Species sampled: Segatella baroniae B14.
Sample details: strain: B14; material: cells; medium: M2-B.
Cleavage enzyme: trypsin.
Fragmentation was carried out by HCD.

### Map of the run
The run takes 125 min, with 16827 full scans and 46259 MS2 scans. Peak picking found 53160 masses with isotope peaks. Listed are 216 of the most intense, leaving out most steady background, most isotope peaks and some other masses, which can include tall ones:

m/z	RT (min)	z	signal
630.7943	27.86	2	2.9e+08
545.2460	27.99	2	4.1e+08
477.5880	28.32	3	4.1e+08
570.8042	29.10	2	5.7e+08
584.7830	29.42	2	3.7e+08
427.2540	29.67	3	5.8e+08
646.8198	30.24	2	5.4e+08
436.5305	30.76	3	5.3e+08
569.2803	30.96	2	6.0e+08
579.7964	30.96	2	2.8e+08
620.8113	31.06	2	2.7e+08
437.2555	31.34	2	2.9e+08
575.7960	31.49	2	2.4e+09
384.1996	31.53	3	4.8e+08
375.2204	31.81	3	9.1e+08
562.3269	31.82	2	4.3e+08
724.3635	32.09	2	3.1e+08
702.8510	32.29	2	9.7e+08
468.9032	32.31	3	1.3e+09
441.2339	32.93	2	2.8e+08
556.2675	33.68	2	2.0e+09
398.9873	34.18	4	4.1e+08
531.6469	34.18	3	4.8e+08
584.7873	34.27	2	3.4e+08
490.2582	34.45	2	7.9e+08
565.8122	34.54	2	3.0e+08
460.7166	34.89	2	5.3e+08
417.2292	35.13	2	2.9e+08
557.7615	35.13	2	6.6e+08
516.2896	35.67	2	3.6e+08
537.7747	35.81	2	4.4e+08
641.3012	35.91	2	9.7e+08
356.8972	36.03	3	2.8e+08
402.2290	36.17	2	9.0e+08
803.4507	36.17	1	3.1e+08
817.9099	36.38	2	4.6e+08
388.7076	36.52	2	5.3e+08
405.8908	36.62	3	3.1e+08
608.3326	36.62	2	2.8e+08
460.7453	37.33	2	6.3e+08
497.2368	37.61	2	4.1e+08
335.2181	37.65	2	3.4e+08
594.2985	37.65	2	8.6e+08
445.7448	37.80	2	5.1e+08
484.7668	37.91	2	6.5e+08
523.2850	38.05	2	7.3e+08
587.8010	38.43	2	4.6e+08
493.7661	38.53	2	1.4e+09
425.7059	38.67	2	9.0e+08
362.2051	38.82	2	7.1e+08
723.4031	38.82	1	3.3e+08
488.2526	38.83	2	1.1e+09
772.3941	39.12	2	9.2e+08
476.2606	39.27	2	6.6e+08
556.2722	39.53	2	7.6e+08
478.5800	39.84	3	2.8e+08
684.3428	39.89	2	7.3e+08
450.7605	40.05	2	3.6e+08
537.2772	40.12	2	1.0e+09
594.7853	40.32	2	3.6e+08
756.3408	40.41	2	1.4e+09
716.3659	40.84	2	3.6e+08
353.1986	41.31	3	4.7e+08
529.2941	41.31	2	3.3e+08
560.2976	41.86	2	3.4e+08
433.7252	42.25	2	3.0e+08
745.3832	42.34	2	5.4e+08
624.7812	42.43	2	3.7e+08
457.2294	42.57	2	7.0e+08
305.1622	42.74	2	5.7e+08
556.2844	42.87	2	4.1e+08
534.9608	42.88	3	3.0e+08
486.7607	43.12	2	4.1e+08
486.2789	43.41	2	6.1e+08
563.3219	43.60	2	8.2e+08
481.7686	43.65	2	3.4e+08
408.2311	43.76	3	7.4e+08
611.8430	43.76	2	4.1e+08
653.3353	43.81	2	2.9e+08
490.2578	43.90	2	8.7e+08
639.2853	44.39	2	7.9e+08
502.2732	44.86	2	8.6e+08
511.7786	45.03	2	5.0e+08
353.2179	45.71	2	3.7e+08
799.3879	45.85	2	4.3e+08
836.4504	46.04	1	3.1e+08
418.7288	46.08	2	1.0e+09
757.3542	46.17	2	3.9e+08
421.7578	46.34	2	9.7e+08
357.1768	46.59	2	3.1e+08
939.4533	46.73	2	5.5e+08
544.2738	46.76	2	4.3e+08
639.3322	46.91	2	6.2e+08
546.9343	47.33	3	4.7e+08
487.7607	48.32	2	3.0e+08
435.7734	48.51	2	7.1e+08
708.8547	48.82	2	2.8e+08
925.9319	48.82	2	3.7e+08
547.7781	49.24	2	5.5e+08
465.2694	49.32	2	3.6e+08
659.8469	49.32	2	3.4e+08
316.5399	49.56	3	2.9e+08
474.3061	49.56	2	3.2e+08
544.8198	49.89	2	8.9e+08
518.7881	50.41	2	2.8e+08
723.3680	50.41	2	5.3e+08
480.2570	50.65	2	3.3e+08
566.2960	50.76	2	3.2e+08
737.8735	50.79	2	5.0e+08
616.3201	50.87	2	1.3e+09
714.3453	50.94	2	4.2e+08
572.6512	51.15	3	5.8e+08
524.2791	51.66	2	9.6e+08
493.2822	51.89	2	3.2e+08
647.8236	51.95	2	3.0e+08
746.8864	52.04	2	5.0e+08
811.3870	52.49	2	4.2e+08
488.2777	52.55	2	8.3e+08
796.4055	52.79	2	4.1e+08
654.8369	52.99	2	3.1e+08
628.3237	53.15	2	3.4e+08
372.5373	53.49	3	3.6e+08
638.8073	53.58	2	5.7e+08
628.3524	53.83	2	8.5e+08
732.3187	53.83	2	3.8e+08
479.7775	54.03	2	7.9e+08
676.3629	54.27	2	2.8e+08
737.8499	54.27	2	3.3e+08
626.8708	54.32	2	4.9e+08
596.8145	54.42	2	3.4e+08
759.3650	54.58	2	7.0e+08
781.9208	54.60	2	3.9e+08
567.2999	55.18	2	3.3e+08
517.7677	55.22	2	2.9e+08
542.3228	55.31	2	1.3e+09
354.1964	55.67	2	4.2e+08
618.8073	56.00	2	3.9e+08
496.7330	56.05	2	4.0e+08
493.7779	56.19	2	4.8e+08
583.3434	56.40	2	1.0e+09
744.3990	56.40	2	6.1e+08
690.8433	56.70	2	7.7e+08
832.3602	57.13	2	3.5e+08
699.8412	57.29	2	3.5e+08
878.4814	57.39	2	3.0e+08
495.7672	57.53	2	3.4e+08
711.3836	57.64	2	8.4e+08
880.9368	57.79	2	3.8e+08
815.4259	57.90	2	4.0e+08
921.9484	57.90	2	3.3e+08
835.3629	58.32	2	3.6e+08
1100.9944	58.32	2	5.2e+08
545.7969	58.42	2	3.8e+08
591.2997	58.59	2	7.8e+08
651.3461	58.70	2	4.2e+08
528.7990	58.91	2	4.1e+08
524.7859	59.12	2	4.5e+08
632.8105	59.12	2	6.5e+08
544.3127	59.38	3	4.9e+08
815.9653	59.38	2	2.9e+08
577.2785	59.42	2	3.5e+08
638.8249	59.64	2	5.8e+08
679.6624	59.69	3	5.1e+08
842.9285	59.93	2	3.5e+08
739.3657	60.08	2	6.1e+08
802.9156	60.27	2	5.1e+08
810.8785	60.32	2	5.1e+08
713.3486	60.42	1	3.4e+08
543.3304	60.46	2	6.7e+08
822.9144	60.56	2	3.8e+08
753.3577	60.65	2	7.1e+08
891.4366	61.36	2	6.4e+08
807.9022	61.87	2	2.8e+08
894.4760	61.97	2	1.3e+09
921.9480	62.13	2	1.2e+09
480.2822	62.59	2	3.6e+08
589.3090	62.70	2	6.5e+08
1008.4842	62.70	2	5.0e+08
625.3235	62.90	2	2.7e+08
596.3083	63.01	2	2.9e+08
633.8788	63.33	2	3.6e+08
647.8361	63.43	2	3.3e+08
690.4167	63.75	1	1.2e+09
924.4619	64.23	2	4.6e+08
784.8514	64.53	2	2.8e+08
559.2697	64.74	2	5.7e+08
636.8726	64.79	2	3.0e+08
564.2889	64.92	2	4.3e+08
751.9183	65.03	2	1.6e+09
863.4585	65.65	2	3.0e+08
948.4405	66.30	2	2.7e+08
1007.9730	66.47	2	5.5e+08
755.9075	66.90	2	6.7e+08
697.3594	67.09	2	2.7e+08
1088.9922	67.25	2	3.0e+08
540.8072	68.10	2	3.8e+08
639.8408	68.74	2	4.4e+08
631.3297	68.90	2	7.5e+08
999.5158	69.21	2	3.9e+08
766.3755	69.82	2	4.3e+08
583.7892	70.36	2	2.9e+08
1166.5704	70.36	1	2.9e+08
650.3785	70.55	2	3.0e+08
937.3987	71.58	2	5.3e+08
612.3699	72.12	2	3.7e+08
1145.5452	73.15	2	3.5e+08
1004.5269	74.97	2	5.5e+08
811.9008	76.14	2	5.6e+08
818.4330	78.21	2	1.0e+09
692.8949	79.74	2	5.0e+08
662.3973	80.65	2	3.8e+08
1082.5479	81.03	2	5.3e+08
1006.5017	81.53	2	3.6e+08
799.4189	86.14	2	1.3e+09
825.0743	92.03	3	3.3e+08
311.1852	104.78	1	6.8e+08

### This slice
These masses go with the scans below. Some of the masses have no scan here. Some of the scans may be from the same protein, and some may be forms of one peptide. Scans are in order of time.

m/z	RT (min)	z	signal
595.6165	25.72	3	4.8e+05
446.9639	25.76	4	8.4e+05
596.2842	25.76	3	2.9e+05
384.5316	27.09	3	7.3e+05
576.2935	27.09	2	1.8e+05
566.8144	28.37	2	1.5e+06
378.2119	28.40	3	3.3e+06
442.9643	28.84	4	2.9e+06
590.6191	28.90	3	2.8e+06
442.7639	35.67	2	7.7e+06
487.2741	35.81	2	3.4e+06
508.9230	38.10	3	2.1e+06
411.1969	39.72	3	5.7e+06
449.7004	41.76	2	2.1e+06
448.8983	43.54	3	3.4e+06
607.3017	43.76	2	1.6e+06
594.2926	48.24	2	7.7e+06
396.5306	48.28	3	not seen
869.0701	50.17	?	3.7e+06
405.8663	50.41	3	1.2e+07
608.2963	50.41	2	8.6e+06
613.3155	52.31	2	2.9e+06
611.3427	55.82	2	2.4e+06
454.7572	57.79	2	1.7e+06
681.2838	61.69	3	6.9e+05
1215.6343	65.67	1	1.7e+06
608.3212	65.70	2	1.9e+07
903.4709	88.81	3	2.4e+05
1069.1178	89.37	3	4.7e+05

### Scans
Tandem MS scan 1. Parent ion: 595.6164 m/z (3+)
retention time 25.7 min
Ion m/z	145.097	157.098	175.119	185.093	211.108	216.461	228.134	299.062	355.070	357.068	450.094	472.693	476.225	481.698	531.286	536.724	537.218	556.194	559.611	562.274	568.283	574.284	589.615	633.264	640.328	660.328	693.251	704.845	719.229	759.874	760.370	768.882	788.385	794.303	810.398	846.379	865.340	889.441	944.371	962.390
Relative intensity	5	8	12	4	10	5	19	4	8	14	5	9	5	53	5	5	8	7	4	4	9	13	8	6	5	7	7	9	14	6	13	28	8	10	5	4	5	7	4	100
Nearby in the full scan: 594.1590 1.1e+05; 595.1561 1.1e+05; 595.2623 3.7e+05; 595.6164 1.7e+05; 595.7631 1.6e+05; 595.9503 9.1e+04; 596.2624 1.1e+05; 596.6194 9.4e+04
Proposed sequence: TM[Oxidation]QERPHTQEQLDR [0.99]
From: Uncharacterized protein (PBR_2744, D8DZ31, Segatella baroniae)
Annotated peaks: y1 at 175.119; b2-CH4SO at 185.093; y4 at 531.286; y9²⁺ at 562.274; precursor-CH4SO³⁺ at 574.284; precursor-H2O³⁺ at 589.615; y10²⁺ at 640.328; y5 at 660.328; y11²⁺ at 704.845; y12-H2O²⁺ at 759.874; y12-NH3²⁺ at 760.370; y12²⁺ at 768.882; y6 at 788.385; y7 at 889.441

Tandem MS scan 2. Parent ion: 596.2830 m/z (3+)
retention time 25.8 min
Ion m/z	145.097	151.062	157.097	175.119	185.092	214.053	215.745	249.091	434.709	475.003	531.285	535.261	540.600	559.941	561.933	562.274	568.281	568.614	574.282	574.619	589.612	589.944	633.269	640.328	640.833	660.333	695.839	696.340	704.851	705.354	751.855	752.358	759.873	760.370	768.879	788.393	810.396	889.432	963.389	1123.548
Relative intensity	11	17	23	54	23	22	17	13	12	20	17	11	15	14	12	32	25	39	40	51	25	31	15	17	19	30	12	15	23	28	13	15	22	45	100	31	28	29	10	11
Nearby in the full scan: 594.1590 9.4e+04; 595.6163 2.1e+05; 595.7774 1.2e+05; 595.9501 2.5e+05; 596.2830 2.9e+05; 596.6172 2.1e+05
Proposed sequence: TM[Oxidation]QERPHTQEQLDR at M+2 [0.99]
From: Uncharacterized protein (PBR_2744, D8DZ31, Segatella baroniae)
Annotated peaks: y1 at 175.119; b2-CH4SO at 185.092; b2 at 249.091; y4 at 531.285; y13³⁺ at 561.933; y9²⁺ at 562.274; precursor-CH4SO³⁺ at 574.282; precursor-CH4SO³⁺ isotope at 574.619; precursor-H2O³⁺ at 589.612; precursor-NH3³⁺ at 589.944; y10²⁺ at 640.328; y10²⁺ isotope at 640.833; y5 at 660.333; y11-H2O²⁺ at 695.839; y11-NH3²⁺ at 696.340; y11²⁺ at 704.851; y11²⁺ isotope at 705.354; y12-H2O²⁺ at 759.873; y12-NH3²⁺ at 760.370; y12²⁺ at 768.879; y6 at 788.393; y7 at 889.432; y9 at 1123.548

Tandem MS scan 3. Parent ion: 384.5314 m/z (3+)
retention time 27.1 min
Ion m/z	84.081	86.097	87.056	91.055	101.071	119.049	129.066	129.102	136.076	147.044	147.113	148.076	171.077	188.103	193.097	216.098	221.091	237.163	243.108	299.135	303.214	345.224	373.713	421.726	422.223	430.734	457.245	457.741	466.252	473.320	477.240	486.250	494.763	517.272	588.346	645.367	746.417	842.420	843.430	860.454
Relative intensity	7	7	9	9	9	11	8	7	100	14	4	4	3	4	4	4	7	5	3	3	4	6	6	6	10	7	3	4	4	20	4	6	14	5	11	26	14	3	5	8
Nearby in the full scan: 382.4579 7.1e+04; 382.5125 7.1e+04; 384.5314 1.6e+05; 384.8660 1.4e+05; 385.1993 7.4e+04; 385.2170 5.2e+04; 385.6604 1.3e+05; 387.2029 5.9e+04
Proposed sequence: YGANTGDGIRK [0.99]
From: Beta-hexosaminidase bacterial type N-terminal domain-containing protein (PBR_1224, D8DV24, Segatella baroniae)
Annotated peaks: Imm-K-NH3 at 84.081; Imm-L/I at 86.097; Imm-N at 87.056; internal GA-CO at 101.071; internal GA at 129.066; y1-H2O at 129.102; Imm-Y at 136.076; y1 at 147.113; internal NT-CO at 188.103; a2 at 193.097; internal NT at 216.098; b2 at 221.091; y4²⁺ at 237.163; internal GAN at 243.108; y2 at 303.214; y7²⁺ at 373.713; y8-H2O²⁺ at 421.726; y8-NH3²⁺ at 422.223; y8²⁺ at 430.734; y9-H2O²⁺ at 457.245; y9-NH3²⁺ at 457.741; y9²⁺ at 466.252; y4 at 473.320; y10-NH3²⁺ at 486.250; y10²⁺ at 494.763; y5 at 588.346; y6 at 645.367; y7 at 746.417; y8-NH3 at 843.430; y8 at 860.454

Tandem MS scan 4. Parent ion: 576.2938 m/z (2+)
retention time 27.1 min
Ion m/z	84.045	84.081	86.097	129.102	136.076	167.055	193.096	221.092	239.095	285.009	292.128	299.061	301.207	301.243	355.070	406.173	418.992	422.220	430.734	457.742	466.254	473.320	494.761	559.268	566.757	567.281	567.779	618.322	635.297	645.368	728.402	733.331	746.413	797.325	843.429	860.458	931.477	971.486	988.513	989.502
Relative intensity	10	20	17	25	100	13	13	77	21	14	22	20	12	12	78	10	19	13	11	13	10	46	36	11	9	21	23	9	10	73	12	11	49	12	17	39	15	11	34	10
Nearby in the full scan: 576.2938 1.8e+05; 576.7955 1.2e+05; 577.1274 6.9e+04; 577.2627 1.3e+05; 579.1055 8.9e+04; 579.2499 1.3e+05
Same neutral mass as scan 3, in a different charge state and at about the same time. Shared peaks include that scan's b2, y4, y6, y7, y8, y8²⁺, y9²⁺ and y10²⁺.
Proposed sequence: YGANTGDGIRK [0.99]
From: Beta-hexosaminidase bacterial type N-terminal domain-containing protein (PBR_1224, D8DV24, Segatella baroniae)
Annotated peaks: Imm-K-NH3 at 84.081; Imm-L/I at 86.097; y1-H2O at 129.102; Imm-Y at 136.076; a2 at 193.096; b2 at 221.092; b3 at 292.128; b4 at 406.173; y8-NH3²⁺ at 422.220; y8²⁺ at 430.734; y9-NH3²⁺ at 457.742; y9²⁺ at 466.254; y4 at 473.320; y10²⁺ at 494.761; precursor-NH3²⁺ at 567.779; y6 at 645.368; y7-H2O at 728.402; y7 at 746.413; y8-NH3 at 843.429; y8 at 860.458; y10-NH3 at 971.486; y10 at 988.513

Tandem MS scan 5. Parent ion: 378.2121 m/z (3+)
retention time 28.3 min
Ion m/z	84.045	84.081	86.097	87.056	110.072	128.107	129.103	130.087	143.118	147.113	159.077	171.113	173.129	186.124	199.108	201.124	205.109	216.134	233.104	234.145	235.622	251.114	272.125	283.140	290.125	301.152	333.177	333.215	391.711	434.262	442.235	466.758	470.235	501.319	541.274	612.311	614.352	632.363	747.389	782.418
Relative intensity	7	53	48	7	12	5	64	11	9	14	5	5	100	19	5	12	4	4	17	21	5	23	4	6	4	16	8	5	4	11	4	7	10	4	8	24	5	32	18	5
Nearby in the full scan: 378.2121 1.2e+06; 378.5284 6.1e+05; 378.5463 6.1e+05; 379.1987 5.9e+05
Proposed sequence: SLGKDPTTVSK [0.99]
From: Putative transcriptional regulator (PBR_2709, D8DX86, Segatella baroniae)
Annotated peaks: Imm-K-NH3 at 84.081; Imm-L/I at 86.097; y1-H2O at 129.103; y1-NH3 at 130.087; internal LG-CO at 143.118; y1 at 147.113; internal LG at 171.113; a2 at 173.129; internal GK at 186.124; internal PT at 199.108; b2 at 201.124; y2-H2O at 216.134; y2 at 234.145; internal GKD at 301.152; y3 at 333.215; b8-H2O²⁺ at 391.711; y4 at 434.262; y9²⁺ at 466.758; y6-H2O at 614.352; y6 at 632.363; y7 at 747.389

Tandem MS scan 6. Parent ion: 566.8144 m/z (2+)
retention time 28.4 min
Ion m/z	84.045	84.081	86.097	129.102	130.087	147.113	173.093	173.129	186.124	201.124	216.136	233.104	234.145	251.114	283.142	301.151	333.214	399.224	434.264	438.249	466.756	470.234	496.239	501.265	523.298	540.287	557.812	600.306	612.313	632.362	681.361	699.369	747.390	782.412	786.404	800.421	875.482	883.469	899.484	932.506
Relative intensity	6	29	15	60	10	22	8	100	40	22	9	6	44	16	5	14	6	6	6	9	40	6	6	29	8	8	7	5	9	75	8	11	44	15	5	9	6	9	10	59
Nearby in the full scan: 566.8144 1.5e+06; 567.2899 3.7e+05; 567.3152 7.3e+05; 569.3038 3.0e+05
Same neutral mass as scan 5, at another charge and at about the same time. Recurring here: that scan's b2, y1, y2, y3, y4, y6, y7 and y9²⁺.
Proposed sequence: SLGKDPTTVSK [0.99]
From: Putative transcriptional regulator (PBR_2709, D8DX86, Segatella baroniae)
Annotated peaks: Imm-K-NH3 at 84.081; Imm-L/I at 86.097; y1-H2O at 129.102; y1-NH3 at 130.087; y1 at 147.113; a2 at 173.129; internal GK at 186.124; b2 at 201.124; y2-H2O at 216.136; y2 at 234.145; internal GKD at 301.151; y3 at 333.214; internal PTTV at 399.224; y4 at 434.264; y8²⁺ at 438.249; y9²⁺ at 466.756; b5 at 501.265; y10²⁺ at 523.298; precursor-H2O²⁺ at 557.812; y6 at 632.362; b7-H2O at 681.361; b7 at 699.369; y7 at 747.390; b8-H2O at 782.412; b8 at 800.421; y8 at 875.482; b9 at 899.484; y9 at 932.506

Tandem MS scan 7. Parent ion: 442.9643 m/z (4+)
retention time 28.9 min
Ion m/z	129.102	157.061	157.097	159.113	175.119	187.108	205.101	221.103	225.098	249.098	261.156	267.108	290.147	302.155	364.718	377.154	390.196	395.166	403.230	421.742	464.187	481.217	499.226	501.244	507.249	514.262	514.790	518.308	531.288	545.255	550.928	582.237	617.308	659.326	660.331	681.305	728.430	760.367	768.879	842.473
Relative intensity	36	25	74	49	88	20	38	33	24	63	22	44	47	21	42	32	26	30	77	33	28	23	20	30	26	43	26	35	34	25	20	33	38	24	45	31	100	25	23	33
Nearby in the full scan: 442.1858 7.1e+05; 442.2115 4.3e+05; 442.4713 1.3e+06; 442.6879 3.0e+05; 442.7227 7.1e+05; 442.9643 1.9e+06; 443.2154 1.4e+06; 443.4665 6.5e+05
Relative to scan 1, the neutral mass is about 16.00 Da lighter. The peaks in common include scan 1's y1, y4, y5 and y12²⁺.
Proposed sequence: TMQERPHTQEQLDR [0.90]
From: Uncharacterized protein (PBR_2744, D8DZ31, Segatella baroniae)
Annotated peaks: y1 at 175.119; a2 at 205.101; y2 at 290.147; y3 at 403.230; y4-NH3 at 514.262; y4 at 531.288; y5 at 660.331; y12-NH3²⁺ at 760.367; y12²⁺ at 768.879
Likely co-fragmented peptide: EHQSQESVNPIKENK (4+, m/z 442.47): y2 at 261.156; b2 at 267.108; y3 at 390.196; b3 at 395.166; y6 at 728.430; y7 at 842.473

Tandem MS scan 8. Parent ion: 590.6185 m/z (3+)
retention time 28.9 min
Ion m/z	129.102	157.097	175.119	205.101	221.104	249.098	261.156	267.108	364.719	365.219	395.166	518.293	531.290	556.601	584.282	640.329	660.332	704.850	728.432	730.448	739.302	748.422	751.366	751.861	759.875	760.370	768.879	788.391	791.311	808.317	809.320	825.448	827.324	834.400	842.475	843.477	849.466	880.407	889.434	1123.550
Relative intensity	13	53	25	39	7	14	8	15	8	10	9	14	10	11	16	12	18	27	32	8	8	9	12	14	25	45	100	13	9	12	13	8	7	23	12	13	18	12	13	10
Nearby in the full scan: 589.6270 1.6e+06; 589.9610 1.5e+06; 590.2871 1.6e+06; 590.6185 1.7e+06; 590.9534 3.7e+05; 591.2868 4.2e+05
Proposed sequence: TMQERPHTQEQLDR at M+1 [0.99]
From: Uncharacterized protein (PBR_2744, D8DZ31, Segatella baroniae)
Annotated peaks: y1 at 175.119; a2 at 205.101; y4 at 531.290; y13³⁺ at 556.601; precursor-H2O³⁺ at 584.282; y10²⁺ at 640.329; y5 at 660.332; y11²⁺ at 704.850; y12-H2O²⁺ at 759.875; y12-NH3²⁺ at 760.370; y12²⁺ at 768.879; y6 at 788.391; y13²⁺ at 834.400; b7 at 880.407; y7 at 889.434; y9 at 1123.550

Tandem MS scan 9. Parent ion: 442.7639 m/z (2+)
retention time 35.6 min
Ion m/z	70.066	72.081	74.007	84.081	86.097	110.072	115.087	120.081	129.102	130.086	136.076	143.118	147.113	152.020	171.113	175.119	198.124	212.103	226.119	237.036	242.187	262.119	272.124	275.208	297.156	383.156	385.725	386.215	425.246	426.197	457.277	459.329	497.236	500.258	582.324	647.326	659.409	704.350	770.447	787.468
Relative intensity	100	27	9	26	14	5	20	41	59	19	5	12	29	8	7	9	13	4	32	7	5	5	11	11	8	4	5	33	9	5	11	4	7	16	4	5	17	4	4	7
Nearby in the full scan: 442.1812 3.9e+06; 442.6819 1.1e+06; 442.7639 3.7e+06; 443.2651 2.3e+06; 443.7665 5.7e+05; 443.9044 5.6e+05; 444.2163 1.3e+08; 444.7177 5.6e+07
Proposed sequence: VASAVPNVK [0.90]
From: Glutamine-dependent NAD(+) synthetase (nadE, D8DWL2, Segatella baroniae)
Annotated peaks: Imm-P at 70.066; Imm-V at 72.081; Imm-K-NH3 at 84.081; y1-H2O at 129.102; y1-NH3 at 130.086; a2 at 143.118; y1 at 147.113; b2 at 171.113; y4 at 457.277

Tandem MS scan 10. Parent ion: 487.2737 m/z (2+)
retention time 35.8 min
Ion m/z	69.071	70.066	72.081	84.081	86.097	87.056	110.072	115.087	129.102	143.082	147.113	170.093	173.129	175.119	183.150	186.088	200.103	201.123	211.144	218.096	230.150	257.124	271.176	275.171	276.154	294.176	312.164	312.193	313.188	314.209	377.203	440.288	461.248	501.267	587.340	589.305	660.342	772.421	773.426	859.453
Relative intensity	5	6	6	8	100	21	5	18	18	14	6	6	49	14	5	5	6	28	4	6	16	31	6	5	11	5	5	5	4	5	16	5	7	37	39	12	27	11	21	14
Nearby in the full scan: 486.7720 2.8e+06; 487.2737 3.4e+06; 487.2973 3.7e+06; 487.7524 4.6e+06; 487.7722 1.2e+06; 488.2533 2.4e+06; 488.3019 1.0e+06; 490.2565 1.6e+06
Proposed sequence: SLLAQQSAR [0.99]
From: Glutamine-dependent NAD(+) synthetase (nadE, D8DWL2, Segatella baroniae)
Annotated peaks: Imm-L/I at 86.097; a2 at 173.129; y1 at 175.119; internal AQ at 200.103; b2 at 201.123; internal QQ at 257.124; internal LAQ at 313.188; b3 at 314.209; y4 at 461.248; y5 at 589.305; y6 at 660.342; y7 at 773.426

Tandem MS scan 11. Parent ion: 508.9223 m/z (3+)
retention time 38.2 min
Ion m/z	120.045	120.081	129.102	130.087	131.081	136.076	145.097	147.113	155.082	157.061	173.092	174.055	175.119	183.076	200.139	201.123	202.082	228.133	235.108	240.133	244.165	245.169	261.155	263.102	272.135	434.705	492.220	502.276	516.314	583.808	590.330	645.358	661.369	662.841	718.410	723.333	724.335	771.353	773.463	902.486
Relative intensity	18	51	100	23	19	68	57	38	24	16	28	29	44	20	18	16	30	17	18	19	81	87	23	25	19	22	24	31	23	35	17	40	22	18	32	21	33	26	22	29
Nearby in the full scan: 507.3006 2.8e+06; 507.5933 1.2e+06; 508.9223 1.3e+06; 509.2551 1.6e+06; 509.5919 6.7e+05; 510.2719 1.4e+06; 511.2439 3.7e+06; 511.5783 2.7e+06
Proposed sequence: EAGTYTEKEEVIR [0.99]
From: Beta-hexosaminidase bacterial type N-terminal domain-containing protein (PBR_1224, D8DV24, Segatella baroniae)
Annotated peaks: Imm-Y at 136.076; a2 at 173.092; y1 at 175.119; b2-H2O at 183.076; y8²⁺ at 502.276; y4 at 516.314; y9²⁺ at 583.808; y5 at 645.358; y11²⁺ at 662.841

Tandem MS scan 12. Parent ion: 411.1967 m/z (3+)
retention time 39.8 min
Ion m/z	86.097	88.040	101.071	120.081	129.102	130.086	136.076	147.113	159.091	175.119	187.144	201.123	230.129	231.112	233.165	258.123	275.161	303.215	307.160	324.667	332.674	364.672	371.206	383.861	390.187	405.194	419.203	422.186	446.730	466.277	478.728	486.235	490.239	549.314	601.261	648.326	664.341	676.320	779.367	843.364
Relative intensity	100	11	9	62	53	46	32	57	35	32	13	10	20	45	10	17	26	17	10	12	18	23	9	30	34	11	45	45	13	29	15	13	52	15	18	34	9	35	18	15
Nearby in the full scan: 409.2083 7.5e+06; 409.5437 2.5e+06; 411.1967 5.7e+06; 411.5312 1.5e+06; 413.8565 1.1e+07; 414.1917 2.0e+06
Proposed sequence: QFIDDM[Oxidation]YKR [0.99]
From: Uncharacterized protein (PBR_0943, D8DSZ3, Segatella baroniae)
Annotated peaks: Imm-L/I at 86.097; Imm-D at 88.040; a1 at 101.071; Imm-F at 120.081; Imm-Y at 136.076; y1 at 175.119; b2-H2O at 258.123; y4-CH4SO²⁺ at 275.161; y2 at 303.215; y4²⁺ at 307.160; y5-CH4SO²⁺ at 332.674; y5²⁺ at 364.672; b3-H2O at 371.206; y6-CH4SO²⁺ at 390.187; precursor-H2O³⁺ at 405.194; y6²⁺ at 422.186; y7-CH4SO²⁺ at 446.730; y3 at 466.277; y7²⁺ at 478.728; b4-H2O at 486.235; y4-CH4SO at 549.314; b5-H2O at 601.261; y5-CH4SO at 664.341; y6-CH4SO at 779.367; y6 at 843.364

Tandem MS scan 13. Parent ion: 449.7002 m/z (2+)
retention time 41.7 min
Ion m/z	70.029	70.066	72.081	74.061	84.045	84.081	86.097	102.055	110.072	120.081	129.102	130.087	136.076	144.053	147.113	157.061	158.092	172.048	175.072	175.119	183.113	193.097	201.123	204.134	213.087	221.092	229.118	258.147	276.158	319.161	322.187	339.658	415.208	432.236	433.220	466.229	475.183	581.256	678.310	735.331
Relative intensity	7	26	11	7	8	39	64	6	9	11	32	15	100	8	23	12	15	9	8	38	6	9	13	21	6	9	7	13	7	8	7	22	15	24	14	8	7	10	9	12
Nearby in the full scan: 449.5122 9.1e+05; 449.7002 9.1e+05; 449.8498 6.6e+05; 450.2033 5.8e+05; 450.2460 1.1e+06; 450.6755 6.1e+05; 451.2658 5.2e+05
Proposed sequence: LDFTC[Carbamidomethyl]DK [0.90]
From: Beta-hexosaminidase bacterial type N-terminal domain-containing protein (PBR_1224, D8DV24, Segatella baroniae)
Annotated peaks: Imm-T at 74.061; Imm-K-NH3 at 84.081; Imm-L/I at 86.097; Imm-F at 120.081; y1-H2O at 129.102; y1-NH3 at 130.087; y1 at 147.113; a2 at 201.123; b2 at 229.118

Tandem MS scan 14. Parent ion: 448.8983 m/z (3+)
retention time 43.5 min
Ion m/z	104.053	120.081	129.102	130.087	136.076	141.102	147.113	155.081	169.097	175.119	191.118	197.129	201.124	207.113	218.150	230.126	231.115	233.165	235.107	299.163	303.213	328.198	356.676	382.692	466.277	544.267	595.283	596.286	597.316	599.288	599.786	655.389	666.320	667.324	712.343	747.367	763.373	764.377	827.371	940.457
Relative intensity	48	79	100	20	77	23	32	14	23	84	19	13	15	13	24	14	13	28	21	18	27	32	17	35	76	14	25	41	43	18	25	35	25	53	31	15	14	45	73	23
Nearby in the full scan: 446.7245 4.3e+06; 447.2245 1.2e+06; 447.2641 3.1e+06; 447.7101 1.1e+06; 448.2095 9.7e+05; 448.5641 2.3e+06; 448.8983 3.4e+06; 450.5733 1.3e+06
Proposed sequence: KQFIDDMYKR at M+1 [0.99]
From: Uncharacterized protein (PBR_0943, D8DSZ3, Segatella baroniae)
Annotated peaks: Imm-M at 104.053; b2-H2O²⁺ at 120.081; Imm-Y at 136.076; y1 at 175.119; y4²⁺ at 299.163; y2 at 303.213; y5²⁺ at 356.676; y3 at 466.277; y8²⁺ at 544.267; y4 at 597.316; y9-H2O²⁺ at 599.288; y9-NH3²⁺ at 599.786; y5 at 712.343; b6 at 747.367; y6 at 827.371; y7 at 940.457

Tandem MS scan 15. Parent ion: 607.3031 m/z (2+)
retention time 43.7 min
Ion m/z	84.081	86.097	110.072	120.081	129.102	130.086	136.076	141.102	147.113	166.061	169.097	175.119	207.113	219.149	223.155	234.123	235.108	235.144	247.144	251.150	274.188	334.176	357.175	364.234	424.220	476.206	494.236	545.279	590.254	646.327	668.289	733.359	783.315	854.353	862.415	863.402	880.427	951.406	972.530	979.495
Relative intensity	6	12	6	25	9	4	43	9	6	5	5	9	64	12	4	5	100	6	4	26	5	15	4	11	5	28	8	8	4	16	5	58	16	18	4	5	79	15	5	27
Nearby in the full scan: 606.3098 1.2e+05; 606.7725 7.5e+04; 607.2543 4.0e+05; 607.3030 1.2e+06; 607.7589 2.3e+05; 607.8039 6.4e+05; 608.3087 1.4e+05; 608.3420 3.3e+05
Proposed sequence: AYVFSTNQQR [0.99]
From: Beta-hexosaminidase bacterial type N-terminal domain-containing protein (PBR_1224, D8DV24, Segatella baroniae)
Annotated peaks: Imm-F at 120.081; Imm-Y at 136.076; y1 at 175.119; a2 at 207.113; internal VF-CO at 219.149; b2 at 235.108; internal VF at 247.144; b3 at 334.176; y4 at 545.279; y5 at 646.327; y6 at 733.359; y7-H2O at 862.415; y7-NH3 at 863.402; y7 at 880.427; y8 at 979.495
Likely co-fragmented peptide: DFPADEDNYK (2+, m/z 607.25): y1 at 147.113; y3 at 424.220; y5 at 668.289; y6 at 783.315; y7 at 854.353; y8 at 951.406

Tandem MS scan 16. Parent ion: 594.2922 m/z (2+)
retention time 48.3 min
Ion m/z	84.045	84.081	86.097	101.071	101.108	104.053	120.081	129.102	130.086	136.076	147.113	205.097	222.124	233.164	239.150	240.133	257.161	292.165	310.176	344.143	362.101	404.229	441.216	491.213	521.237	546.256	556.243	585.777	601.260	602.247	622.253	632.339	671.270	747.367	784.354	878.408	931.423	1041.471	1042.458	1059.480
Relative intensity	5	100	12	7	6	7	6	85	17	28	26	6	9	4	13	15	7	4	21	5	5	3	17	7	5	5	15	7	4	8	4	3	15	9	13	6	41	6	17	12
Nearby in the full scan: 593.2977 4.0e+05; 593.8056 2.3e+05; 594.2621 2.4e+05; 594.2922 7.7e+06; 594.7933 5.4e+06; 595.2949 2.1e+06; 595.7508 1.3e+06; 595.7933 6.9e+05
Proposed sequence: KQFIDDMYK [0.99]
From: Uncharacterized protein (PBR_0943, D8DSZ3, Segatella baroniae)
Annotated peaks: Imm-Q-NH3 at 84.045; Imm-K-NH3 at 84.081; Imm-L/I at 86.097; Imm-Q at 101.071; a1 at 101.108; Imm-M at 104.053; Imm-F at 120.081; y1-H2O at 129.102; y1-NH3 at 130.086; Imm-Y at 136.076; y1 at 147.113; b2-H2O at 239.150; b2-NH3 at 240.133; b2 at 257.161; y2-H2O at 292.165; y2 at 310.176; internal IDD at 344.143; internal DDM at 362.101; b3 at 404.229; y3 at 441.216; internal FIDD at 491.213; b8²⁺ at 521.237; y4 at 556.243; precursor-NH3²⁺ at 585.777; b5 at 632.339; y5 at 671.270; b6 at 747.367; y6 at 784.354; b7 at 878.408; y7 at 931.423; b8 at 1041.471; y8-NH3 at 1042.458; y8 at 1059.480

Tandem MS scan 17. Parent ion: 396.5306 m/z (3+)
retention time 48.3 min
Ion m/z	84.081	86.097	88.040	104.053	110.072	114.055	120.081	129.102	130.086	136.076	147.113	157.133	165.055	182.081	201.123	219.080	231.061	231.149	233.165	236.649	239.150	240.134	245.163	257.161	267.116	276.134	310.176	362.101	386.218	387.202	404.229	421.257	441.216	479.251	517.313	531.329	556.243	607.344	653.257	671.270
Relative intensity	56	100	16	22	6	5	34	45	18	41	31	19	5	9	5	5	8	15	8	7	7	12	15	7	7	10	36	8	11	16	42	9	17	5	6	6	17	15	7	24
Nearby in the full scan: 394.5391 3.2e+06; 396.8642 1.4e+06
The same neutral mass as scan 16, in a different charge state and at about the same time. Recurring here: scan 16's b2, b3, y1, y2, y3, y4 and y5.
Proposed sequence: KQFIDDMYK [0.99]
From: Uncharacterized protein (PBR_0943, D8DSZ3, Segatella baroniae)
Annotated peaks: Imm-K-NH3 at 84.081; Imm-L/I at 86.097; Imm-D at 88.040; Imm-M at 104.053; b2-H2O²⁺ at 120.081; y1-H2O at 129.102; y1-NH3 at 130.086; Imm-Y at 136.076; y1 at 147.113; internal DD at 231.061; b2-H2O at 239.150; b2-NH3 at 240.134; b2 at 257.161; internal QF at 276.134; y2 at 310.176; internal DDM at 362.101; b3-H2O at 386.218; b3-NH3 at 387.202; b3 at 404.229; y3 at 441.216; b4 at 517.313; y4 at 556.243; y5-H2O at 653.257; y5 at 671.270

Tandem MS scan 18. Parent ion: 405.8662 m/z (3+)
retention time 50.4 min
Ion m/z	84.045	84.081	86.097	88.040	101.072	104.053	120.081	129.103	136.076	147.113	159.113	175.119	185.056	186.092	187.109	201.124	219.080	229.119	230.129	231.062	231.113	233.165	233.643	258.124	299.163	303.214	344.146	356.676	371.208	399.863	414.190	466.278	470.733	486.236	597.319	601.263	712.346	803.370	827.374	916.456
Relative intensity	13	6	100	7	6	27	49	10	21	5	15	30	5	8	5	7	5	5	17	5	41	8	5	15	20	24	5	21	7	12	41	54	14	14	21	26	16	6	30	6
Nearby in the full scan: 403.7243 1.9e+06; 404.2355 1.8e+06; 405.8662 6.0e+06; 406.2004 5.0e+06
Relative to scan 12, the neutral mass is about 15.99 Da lighter. The peaks in common include that scan's y1, y2 and y3. Moved by the same mass, divided by the ion's charge: that scan's y4²⁺ to 299.163, y5²⁺ to 356.676, y6 to 827.374, y6²⁺ to 414.190, y7²⁺ to 470.733.
Proposed sequence: QFIDDMYKR [0.99]
From: Uncharacterized protein (PBR_0943, D8DSZ3, Segatella baroniae)
Annotated peaks: Imm-Q-NH3 at 84.045; Imm-K-NH3 at 84.081; Imm-L/I at 86.097; Imm-D at 88.040; a1 at 101.072; Imm-M at 104.053; Imm-F at 120.081; Imm-Y at 136.076; y1 at 175.119; internal ID-CO at 201.124; internal ID at 229.119; internal DD at 231.062; y3²⁺ at 233.643; b2-H2O at 258.124; y4²⁺ at 299.163; y2 at 303.214; internal IDD at 344.146; y5²⁺ at 356.676; b3-H2O at 371.208; precursor-H2O³⁺ at 399.863; y6²⁺ at 414.190; y3 at 466.278; y7²⁺ at 470.733; b4-H2O at 486.236; y4 at 597.319; b5-H2O at 601.263; y5 at 712.346; y6 at 827.374

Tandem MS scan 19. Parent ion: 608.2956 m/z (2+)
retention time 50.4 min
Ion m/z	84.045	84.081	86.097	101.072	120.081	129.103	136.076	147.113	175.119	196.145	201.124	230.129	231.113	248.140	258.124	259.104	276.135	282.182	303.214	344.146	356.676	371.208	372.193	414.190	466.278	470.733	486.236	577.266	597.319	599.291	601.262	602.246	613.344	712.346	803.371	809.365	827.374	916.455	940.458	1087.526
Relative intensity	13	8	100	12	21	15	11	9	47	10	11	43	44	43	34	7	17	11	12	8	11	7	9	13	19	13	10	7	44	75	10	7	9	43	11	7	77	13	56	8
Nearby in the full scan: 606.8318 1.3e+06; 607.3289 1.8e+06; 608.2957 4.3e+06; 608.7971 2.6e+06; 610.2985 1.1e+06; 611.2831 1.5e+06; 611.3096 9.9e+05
The same neutral mass as scan 18, in a different charge state and at about the same time. Shared peaks include that scan's y2, y3, y4, y5, y5²⁺, y6, y6²⁺ and y7²⁺.
Proposed sequence: QFIDDMYKR [0.99]
From: Uncharacterized protein (PBR_0943, D8DSZ3, Segatella baroniae)
Annotated peaks: Imm-Q-NH3 at 84.045; Imm-K-NH3 at 84.081; Imm-L/I at 86.097; a1 at 101.072; Imm-F at 120.081; Imm-Y at 136.076; y1 at 175.119; a2 at 248.140; b2-H2O at 258.124; b2 at 276.135; y2 at 303.214; internal IDD at 344.146; y5²⁺ at 356.676; b3-H2O at 371.208; b3-NH3 at 372.193; y6²⁺ at 414.190; y3 at 466.278; y7²⁺ at 470.733; b4-H2O at 486.236; y4 at 597.319; precursor-H2O²⁺ at 599.291; b5-H2O at 601.262; b5-NH3 at 602.246; y5 at 712.346; y6-H2O at 809.365; y6 at 827.374; y7 at 940.458; y8 at 1087.526

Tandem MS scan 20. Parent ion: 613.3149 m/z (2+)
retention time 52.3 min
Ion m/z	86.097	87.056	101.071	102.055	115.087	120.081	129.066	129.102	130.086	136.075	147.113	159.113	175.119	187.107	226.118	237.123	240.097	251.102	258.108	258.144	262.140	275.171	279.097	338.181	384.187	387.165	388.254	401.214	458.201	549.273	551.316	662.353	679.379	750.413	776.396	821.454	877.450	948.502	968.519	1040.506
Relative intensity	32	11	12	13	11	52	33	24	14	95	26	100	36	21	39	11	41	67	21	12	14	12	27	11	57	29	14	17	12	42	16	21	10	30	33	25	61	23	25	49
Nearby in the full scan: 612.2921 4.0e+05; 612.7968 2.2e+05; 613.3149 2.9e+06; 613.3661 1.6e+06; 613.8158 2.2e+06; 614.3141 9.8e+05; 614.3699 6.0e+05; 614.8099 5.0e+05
Proposed sequence: EQFAAQYLQK [0.99]
From: Beta-hexosaminidase bacterial type N-terminal domain-containing protein (PBR_1224, D8DV24, Segatella baroniae)
Annotated peaks: Imm-L/I at 86.097; Imm-Q at 101.071; a1 at 102.055; Imm-F at 120.081; y1-H2O at 129.102; y1-NH3 at 130.086; Imm-Y at 136.075; y1 at 147.113; b2-H2O at 240.097; b2 at 258.108; y2-NH3 at 258.144; y2 at 275.171; b3-H2O at 387.165; y3 at 388.254; b4-H2O at 458.201; y4 at 551.316; y5-NH3 at 662.353; y5 at 679.379; y6 at 750.413; y7 at 821.454; y8 at 968.519

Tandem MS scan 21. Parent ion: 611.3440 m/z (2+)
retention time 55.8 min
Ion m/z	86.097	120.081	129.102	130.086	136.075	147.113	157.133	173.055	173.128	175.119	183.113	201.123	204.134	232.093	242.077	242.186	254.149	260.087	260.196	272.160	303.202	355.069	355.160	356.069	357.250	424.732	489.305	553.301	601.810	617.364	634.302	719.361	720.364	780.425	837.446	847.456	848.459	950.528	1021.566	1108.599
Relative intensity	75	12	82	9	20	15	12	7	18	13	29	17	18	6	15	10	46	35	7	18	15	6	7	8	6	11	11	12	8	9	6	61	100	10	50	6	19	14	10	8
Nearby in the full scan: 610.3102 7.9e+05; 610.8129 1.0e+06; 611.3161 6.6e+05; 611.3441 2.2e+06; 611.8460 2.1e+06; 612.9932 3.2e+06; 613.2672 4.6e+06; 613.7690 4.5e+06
Proposed sequence: LSALGYQSVVGK [0.99]
From: Beta-hexosaminidase bacterial type N-terminal domain-containing protein (PBR_1224, D8DV24, Segatella baroniae)
Annotated peaks: Imm-L/I at 86.097; y1-H2O at 129.102; y1-NH3 at 130.086; Imm-Y at 136.075; y1 at 147.113; a2 at 173.128; b2-H2O at 183.113; b2 at 201.123; y2 at 204.134; b3-H2O at 254.149; b3 at 272.160; y3 at 303.202; y5 at 489.305; y6 at 617.364; y7 at 780.425; y8 at 837.446; y9 at 950.528; y10 at 1021.566; y11 at 1108.599

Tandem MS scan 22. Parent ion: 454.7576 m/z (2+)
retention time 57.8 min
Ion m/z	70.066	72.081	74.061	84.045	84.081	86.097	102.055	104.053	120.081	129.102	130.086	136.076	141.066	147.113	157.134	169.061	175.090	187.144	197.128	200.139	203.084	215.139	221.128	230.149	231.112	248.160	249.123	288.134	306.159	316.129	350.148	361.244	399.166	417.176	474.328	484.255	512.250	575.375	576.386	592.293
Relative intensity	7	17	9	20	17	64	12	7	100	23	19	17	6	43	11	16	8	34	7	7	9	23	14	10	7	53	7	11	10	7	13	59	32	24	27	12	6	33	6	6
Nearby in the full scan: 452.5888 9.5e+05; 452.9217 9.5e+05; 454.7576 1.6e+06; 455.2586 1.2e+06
Proposed sequence: EGFTILTK [0.99]
From: Beta-hexosaminidase bacterial type N-terminal domain-containing protein (PBR_1224, D8DV24, Segatella baroniae)
Annotated peaks: Imm-T at 74.061; Imm-E-H2O at 84.045; Imm-K-NH3 at 84.081; Imm-L/I at 86.097; a1 at 102.055; Imm-F at 120.081; y1-H2O at 129.102; y1-NH3 at 130.086; y1 at 147.113; b2-H2O at 169.061; internal TI-CO at 187.144; internal TI-H2O at 197.128; internal TI at 215.139; internal FT-CO at 221.128; y2-H2O at 230.149; internal FT-H2O at 231.112; y2 at 248.160; internal FT at 249.123; b3-H2O at 316.129; y3 at 361.244; b4-H2O at 417.176; y4 at 474.328; y5 at 575.375

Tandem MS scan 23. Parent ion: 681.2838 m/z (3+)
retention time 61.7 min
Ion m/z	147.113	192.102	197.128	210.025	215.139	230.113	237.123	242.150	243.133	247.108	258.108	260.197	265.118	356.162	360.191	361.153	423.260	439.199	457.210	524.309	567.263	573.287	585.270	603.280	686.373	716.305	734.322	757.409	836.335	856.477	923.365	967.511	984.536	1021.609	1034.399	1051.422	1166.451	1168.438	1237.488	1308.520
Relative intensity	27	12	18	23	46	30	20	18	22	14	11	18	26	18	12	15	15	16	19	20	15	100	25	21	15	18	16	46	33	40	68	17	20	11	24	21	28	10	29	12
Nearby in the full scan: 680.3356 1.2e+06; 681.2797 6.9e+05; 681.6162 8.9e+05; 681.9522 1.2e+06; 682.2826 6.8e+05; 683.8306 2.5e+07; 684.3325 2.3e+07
Proposed sequence: unidentified

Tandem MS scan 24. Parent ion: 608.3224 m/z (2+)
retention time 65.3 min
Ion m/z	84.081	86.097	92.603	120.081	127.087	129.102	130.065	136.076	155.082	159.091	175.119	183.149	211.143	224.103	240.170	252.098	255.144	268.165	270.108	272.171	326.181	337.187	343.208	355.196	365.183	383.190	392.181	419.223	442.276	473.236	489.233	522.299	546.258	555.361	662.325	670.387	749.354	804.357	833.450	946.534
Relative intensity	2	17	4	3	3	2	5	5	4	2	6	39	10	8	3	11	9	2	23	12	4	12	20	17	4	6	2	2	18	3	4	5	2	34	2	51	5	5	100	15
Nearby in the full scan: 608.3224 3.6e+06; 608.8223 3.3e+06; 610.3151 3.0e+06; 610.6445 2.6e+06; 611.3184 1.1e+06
Proposed sequence: DGPIYDLVAPR [0.99]
From: Uncharacterized protein (PBR_0943, D8DSZ3, Segatella baroniae)
Annotated peaks: Imm-L/I at 86.097; internal GP-CO at 127.087; Imm-Y at 136.076; internal GP at 155.082; y1 at 175.119; internal PI-CO at 183.149; internal PI at 211.143; b3-H2O at 252.098; y2-NH3 at 255.144; internal GPI at 268.165; b3 at 270.108; y2 at 272.171; y3-NH3 at 326.181; y3 at 343.208; a4 at 355.196; b4-H2O at 365.183; b4 at 383.190; internal IYD at 392.181; y4 at 442.276; internal PIYD at 489.233; y9²⁺ at 522.299; b5 at 546.258; y5 at 555.361; y6 at 670.387; y7 at 833.450; y8 at 946.534

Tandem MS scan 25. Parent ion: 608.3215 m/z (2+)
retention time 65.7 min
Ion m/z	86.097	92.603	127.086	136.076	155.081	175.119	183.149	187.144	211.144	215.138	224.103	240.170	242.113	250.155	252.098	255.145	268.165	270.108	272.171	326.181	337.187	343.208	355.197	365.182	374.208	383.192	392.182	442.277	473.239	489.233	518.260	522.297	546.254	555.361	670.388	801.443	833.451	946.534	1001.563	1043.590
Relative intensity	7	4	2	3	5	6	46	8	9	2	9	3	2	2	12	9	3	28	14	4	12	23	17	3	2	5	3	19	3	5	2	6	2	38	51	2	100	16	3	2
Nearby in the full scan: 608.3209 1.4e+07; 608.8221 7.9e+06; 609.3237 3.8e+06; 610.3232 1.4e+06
Same precursor as scan 24 and at about the same time. The peaks in common include that scan's y2, y3, y4, y5, y6, y7, y8 and y9²⁺.
Proposed sequence: DGPIYDLVAPR [0.99]
From: Uncharacterized protein (PBR_0943, D8DSZ3, Segatella baroniae)
Annotated peaks: Imm-L/I at 86.097; internal GP-CO at 127.086; Imm-Y at 136.076; internal GP at 155.081; y1 at 175.119; internal PI-CO at 183.149; internal PI at 211.144; a3 at 242.113; b3-H2O at 252.098; y2-NH3 at 255.145; internal GPI at 268.165; b3 at 270.108; y2 at 272.171; y3-NH3 at 326.181; y3 at 343.208; a4 at 355.197; b4-H2O at 365.182; internal PIY at 374.208; b4 at 383.192; internal IYD at 392.182; y4 at 442.277; internal PIYD at 489.233; a5 at 518.260; y9²⁺ at 522.297; b5 at 546.254; y5 at 555.361; y6 at 670.388; y7 at 833.451; y8 at 946.534; y9 at 1043.590

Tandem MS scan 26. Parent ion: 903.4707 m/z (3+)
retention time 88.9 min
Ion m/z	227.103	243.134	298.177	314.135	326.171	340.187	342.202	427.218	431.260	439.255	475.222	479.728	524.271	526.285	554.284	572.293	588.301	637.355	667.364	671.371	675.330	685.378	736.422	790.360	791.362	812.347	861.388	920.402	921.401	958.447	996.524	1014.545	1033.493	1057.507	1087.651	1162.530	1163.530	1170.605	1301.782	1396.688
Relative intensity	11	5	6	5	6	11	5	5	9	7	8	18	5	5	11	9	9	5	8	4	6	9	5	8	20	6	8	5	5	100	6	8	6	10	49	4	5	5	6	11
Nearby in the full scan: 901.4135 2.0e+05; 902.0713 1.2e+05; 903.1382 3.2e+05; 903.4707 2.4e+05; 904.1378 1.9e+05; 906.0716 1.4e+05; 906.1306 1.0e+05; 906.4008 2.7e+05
Proposed sequence: ETLLDIIDTPISPELVPADEDGNIK at M+1 [0.90]
From: Glutamine-dependent NAD(+) synthetase (nadE, D8DWL2, Segatella baroniae)
Annotated peaks: internal PE at 227.103; internal EL at 243.134; internal PIS at 298.177; internal DTP at 314.135; b3-H2O at 326.171; internal PEL at 340.187; internal LLD at 342.202; internal IDTP at 427.218; y4 at 431.260; b4-H2O at 439.255; y9²⁺ at 479.728; internal PISPE at 524.271; b5-H2O at 554.284; b5 at 572.293; internal PISPEL at 637.355; b6-H2O at 667.364; y6 at 675.330; b6 at 685.378; y7 at 790.360; y7 isotope at 791.362; y8 at 861.388; y9 at 958.447; b9-H2O at 996.524; b9 at 1014.545; y10 at 1057.507; y11 at 1170.605; y13 at 1396.688

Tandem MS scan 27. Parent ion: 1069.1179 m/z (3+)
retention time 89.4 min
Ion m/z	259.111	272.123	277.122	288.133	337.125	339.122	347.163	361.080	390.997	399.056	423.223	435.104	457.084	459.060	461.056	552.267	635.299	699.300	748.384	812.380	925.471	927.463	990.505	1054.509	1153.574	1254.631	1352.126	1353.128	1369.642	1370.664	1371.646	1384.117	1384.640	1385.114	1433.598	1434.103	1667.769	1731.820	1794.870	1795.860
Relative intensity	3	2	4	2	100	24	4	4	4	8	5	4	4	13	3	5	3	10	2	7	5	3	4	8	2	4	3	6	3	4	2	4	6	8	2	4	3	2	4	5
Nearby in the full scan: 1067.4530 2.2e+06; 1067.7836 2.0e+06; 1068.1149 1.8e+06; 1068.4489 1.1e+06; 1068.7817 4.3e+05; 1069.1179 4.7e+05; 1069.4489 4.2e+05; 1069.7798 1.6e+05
Proposed sequence: unknown

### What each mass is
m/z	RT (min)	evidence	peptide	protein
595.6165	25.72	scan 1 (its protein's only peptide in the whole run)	TM[Oxidation]QERPHTQEQLDR	Uncharacterized protein (D8DZ31) (rests on one peptide)
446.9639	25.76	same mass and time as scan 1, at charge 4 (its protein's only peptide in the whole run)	TM[Oxidation]QERPHTQEQLDR	Uncharacterized protein (D8DZ31) (rests on one peptide)
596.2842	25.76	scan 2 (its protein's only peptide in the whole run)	TM[Oxidation]QERPHTQEQLDR at M+2	Uncharacterized protein (D8DZ31) (rests on one peptide)
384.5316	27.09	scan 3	YGANTGDGIRK	Beta-hexosaminidase bacterial type N-terminal domain-containing protein (D8DV24)
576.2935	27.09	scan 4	YGANTGDGIRK	Beta-hexosaminidase bacterial type N-terminal domain-containing protein (D8DV24)
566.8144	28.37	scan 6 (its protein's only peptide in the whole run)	SLGKDPTTVSK	Putative transcriptional regulator (D8DX86) (rests on one peptide)
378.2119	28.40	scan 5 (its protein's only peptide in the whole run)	SLGKDPTTVSK	Putative transcriptional regulator (D8DX86) (rests on one peptide)
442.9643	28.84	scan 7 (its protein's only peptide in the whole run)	TMQERPHTQEQLDR	Uncharacterized protein (D8DZ31) (rests on one peptide)
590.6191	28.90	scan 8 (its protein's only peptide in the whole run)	TMQERPHTQEQLDR at M+1	Uncharacterized protein (D8DZ31) (rests on one peptide)
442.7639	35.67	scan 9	VASAVPNVK	nadE
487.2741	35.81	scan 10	SLLAQQSAR	nadE
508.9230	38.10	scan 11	EAGTYTEKEEVIR	Beta-hexosaminidase bacterial type N-terminal domain-containing protein (D8DV24)
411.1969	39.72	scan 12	QFIDDM[Oxidation]YKR	Uncharacterized protein (D8DSZ3)
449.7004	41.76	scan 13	LDFTC[Carbamidomethyl]DK	Beta-hexosaminidase bacterial type N-terminal domain-containing protein (D8DV24)
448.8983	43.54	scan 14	KQFIDDMYKR at M+1	Uncharacterized protein (D8DSZ3)
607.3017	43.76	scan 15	AYVFSTNQQR	Beta-hexosaminidase bacterial type N-terminal domain-containing protein (D8DV24)
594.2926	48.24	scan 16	KQFIDDMYK	Uncharacterized protein (D8DSZ3)
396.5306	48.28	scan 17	KQFIDDMYK	Uncharacterized protein (D8DSZ3)
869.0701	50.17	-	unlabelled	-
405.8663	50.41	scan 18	QFIDDMYKR	Uncharacterized protein (D8DSZ3)
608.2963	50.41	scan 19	QFIDDMYKR	Uncharacterized protein (D8DSZ3)
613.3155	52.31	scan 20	EQFAAQYLQK	Beta-hexosaminidase bacterial type N-terminal domain-containing protein (D8DV24)
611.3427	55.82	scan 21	LSALGYQSVVGK	Beta-hexosaminidase bacterial type N-terminal domain-containing protein (D8DV24)
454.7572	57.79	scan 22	EGFTILTK	Beta-hexosaminidase bacterial type N-terminal domain-containing protein (D8DV24)
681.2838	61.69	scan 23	unlabelled	-
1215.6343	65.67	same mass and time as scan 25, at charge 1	DGPIYDLVAPR	Uncharacterized protein (D8DSZ3)
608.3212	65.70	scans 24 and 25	DGPIYDLVAPR	Uncharacterized protein (D8DSZ3)
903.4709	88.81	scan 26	ETLLDIIDTPISPELVPADEDGNIK at M+1	nadE
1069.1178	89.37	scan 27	unlabelled	-

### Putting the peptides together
- Scans 3, 4, 11, 13, 15, 20, 21 and 22: 7 peptides of Beta-hexosaminidase bacterial type N-terminal domain-containing protein (PBR_1224, D8DV24, Segatella baroniae). These scans cover residues 36-45, 47-58, 78-85, 481-491, 713-725, 769-778 and 784-790 of its 890 residues.
- Scans 9, 10 and 26: 3 peptides of Glutamine-dependent NAD(+) synthetase (nadE, D8DWL2, Segatella baroniae). These scans cover residues 8-16, 209-217 and 523-547 of its 666 residues.
- Scans 12, 14, 16, 17, 18, 19, 24 and 25: 4 peptides of Uncharacterized protein (PBR_0943, D8DSZ3, Segatella baroniae). These scans cover residues 67-77 and 99-108 of its 121 residues.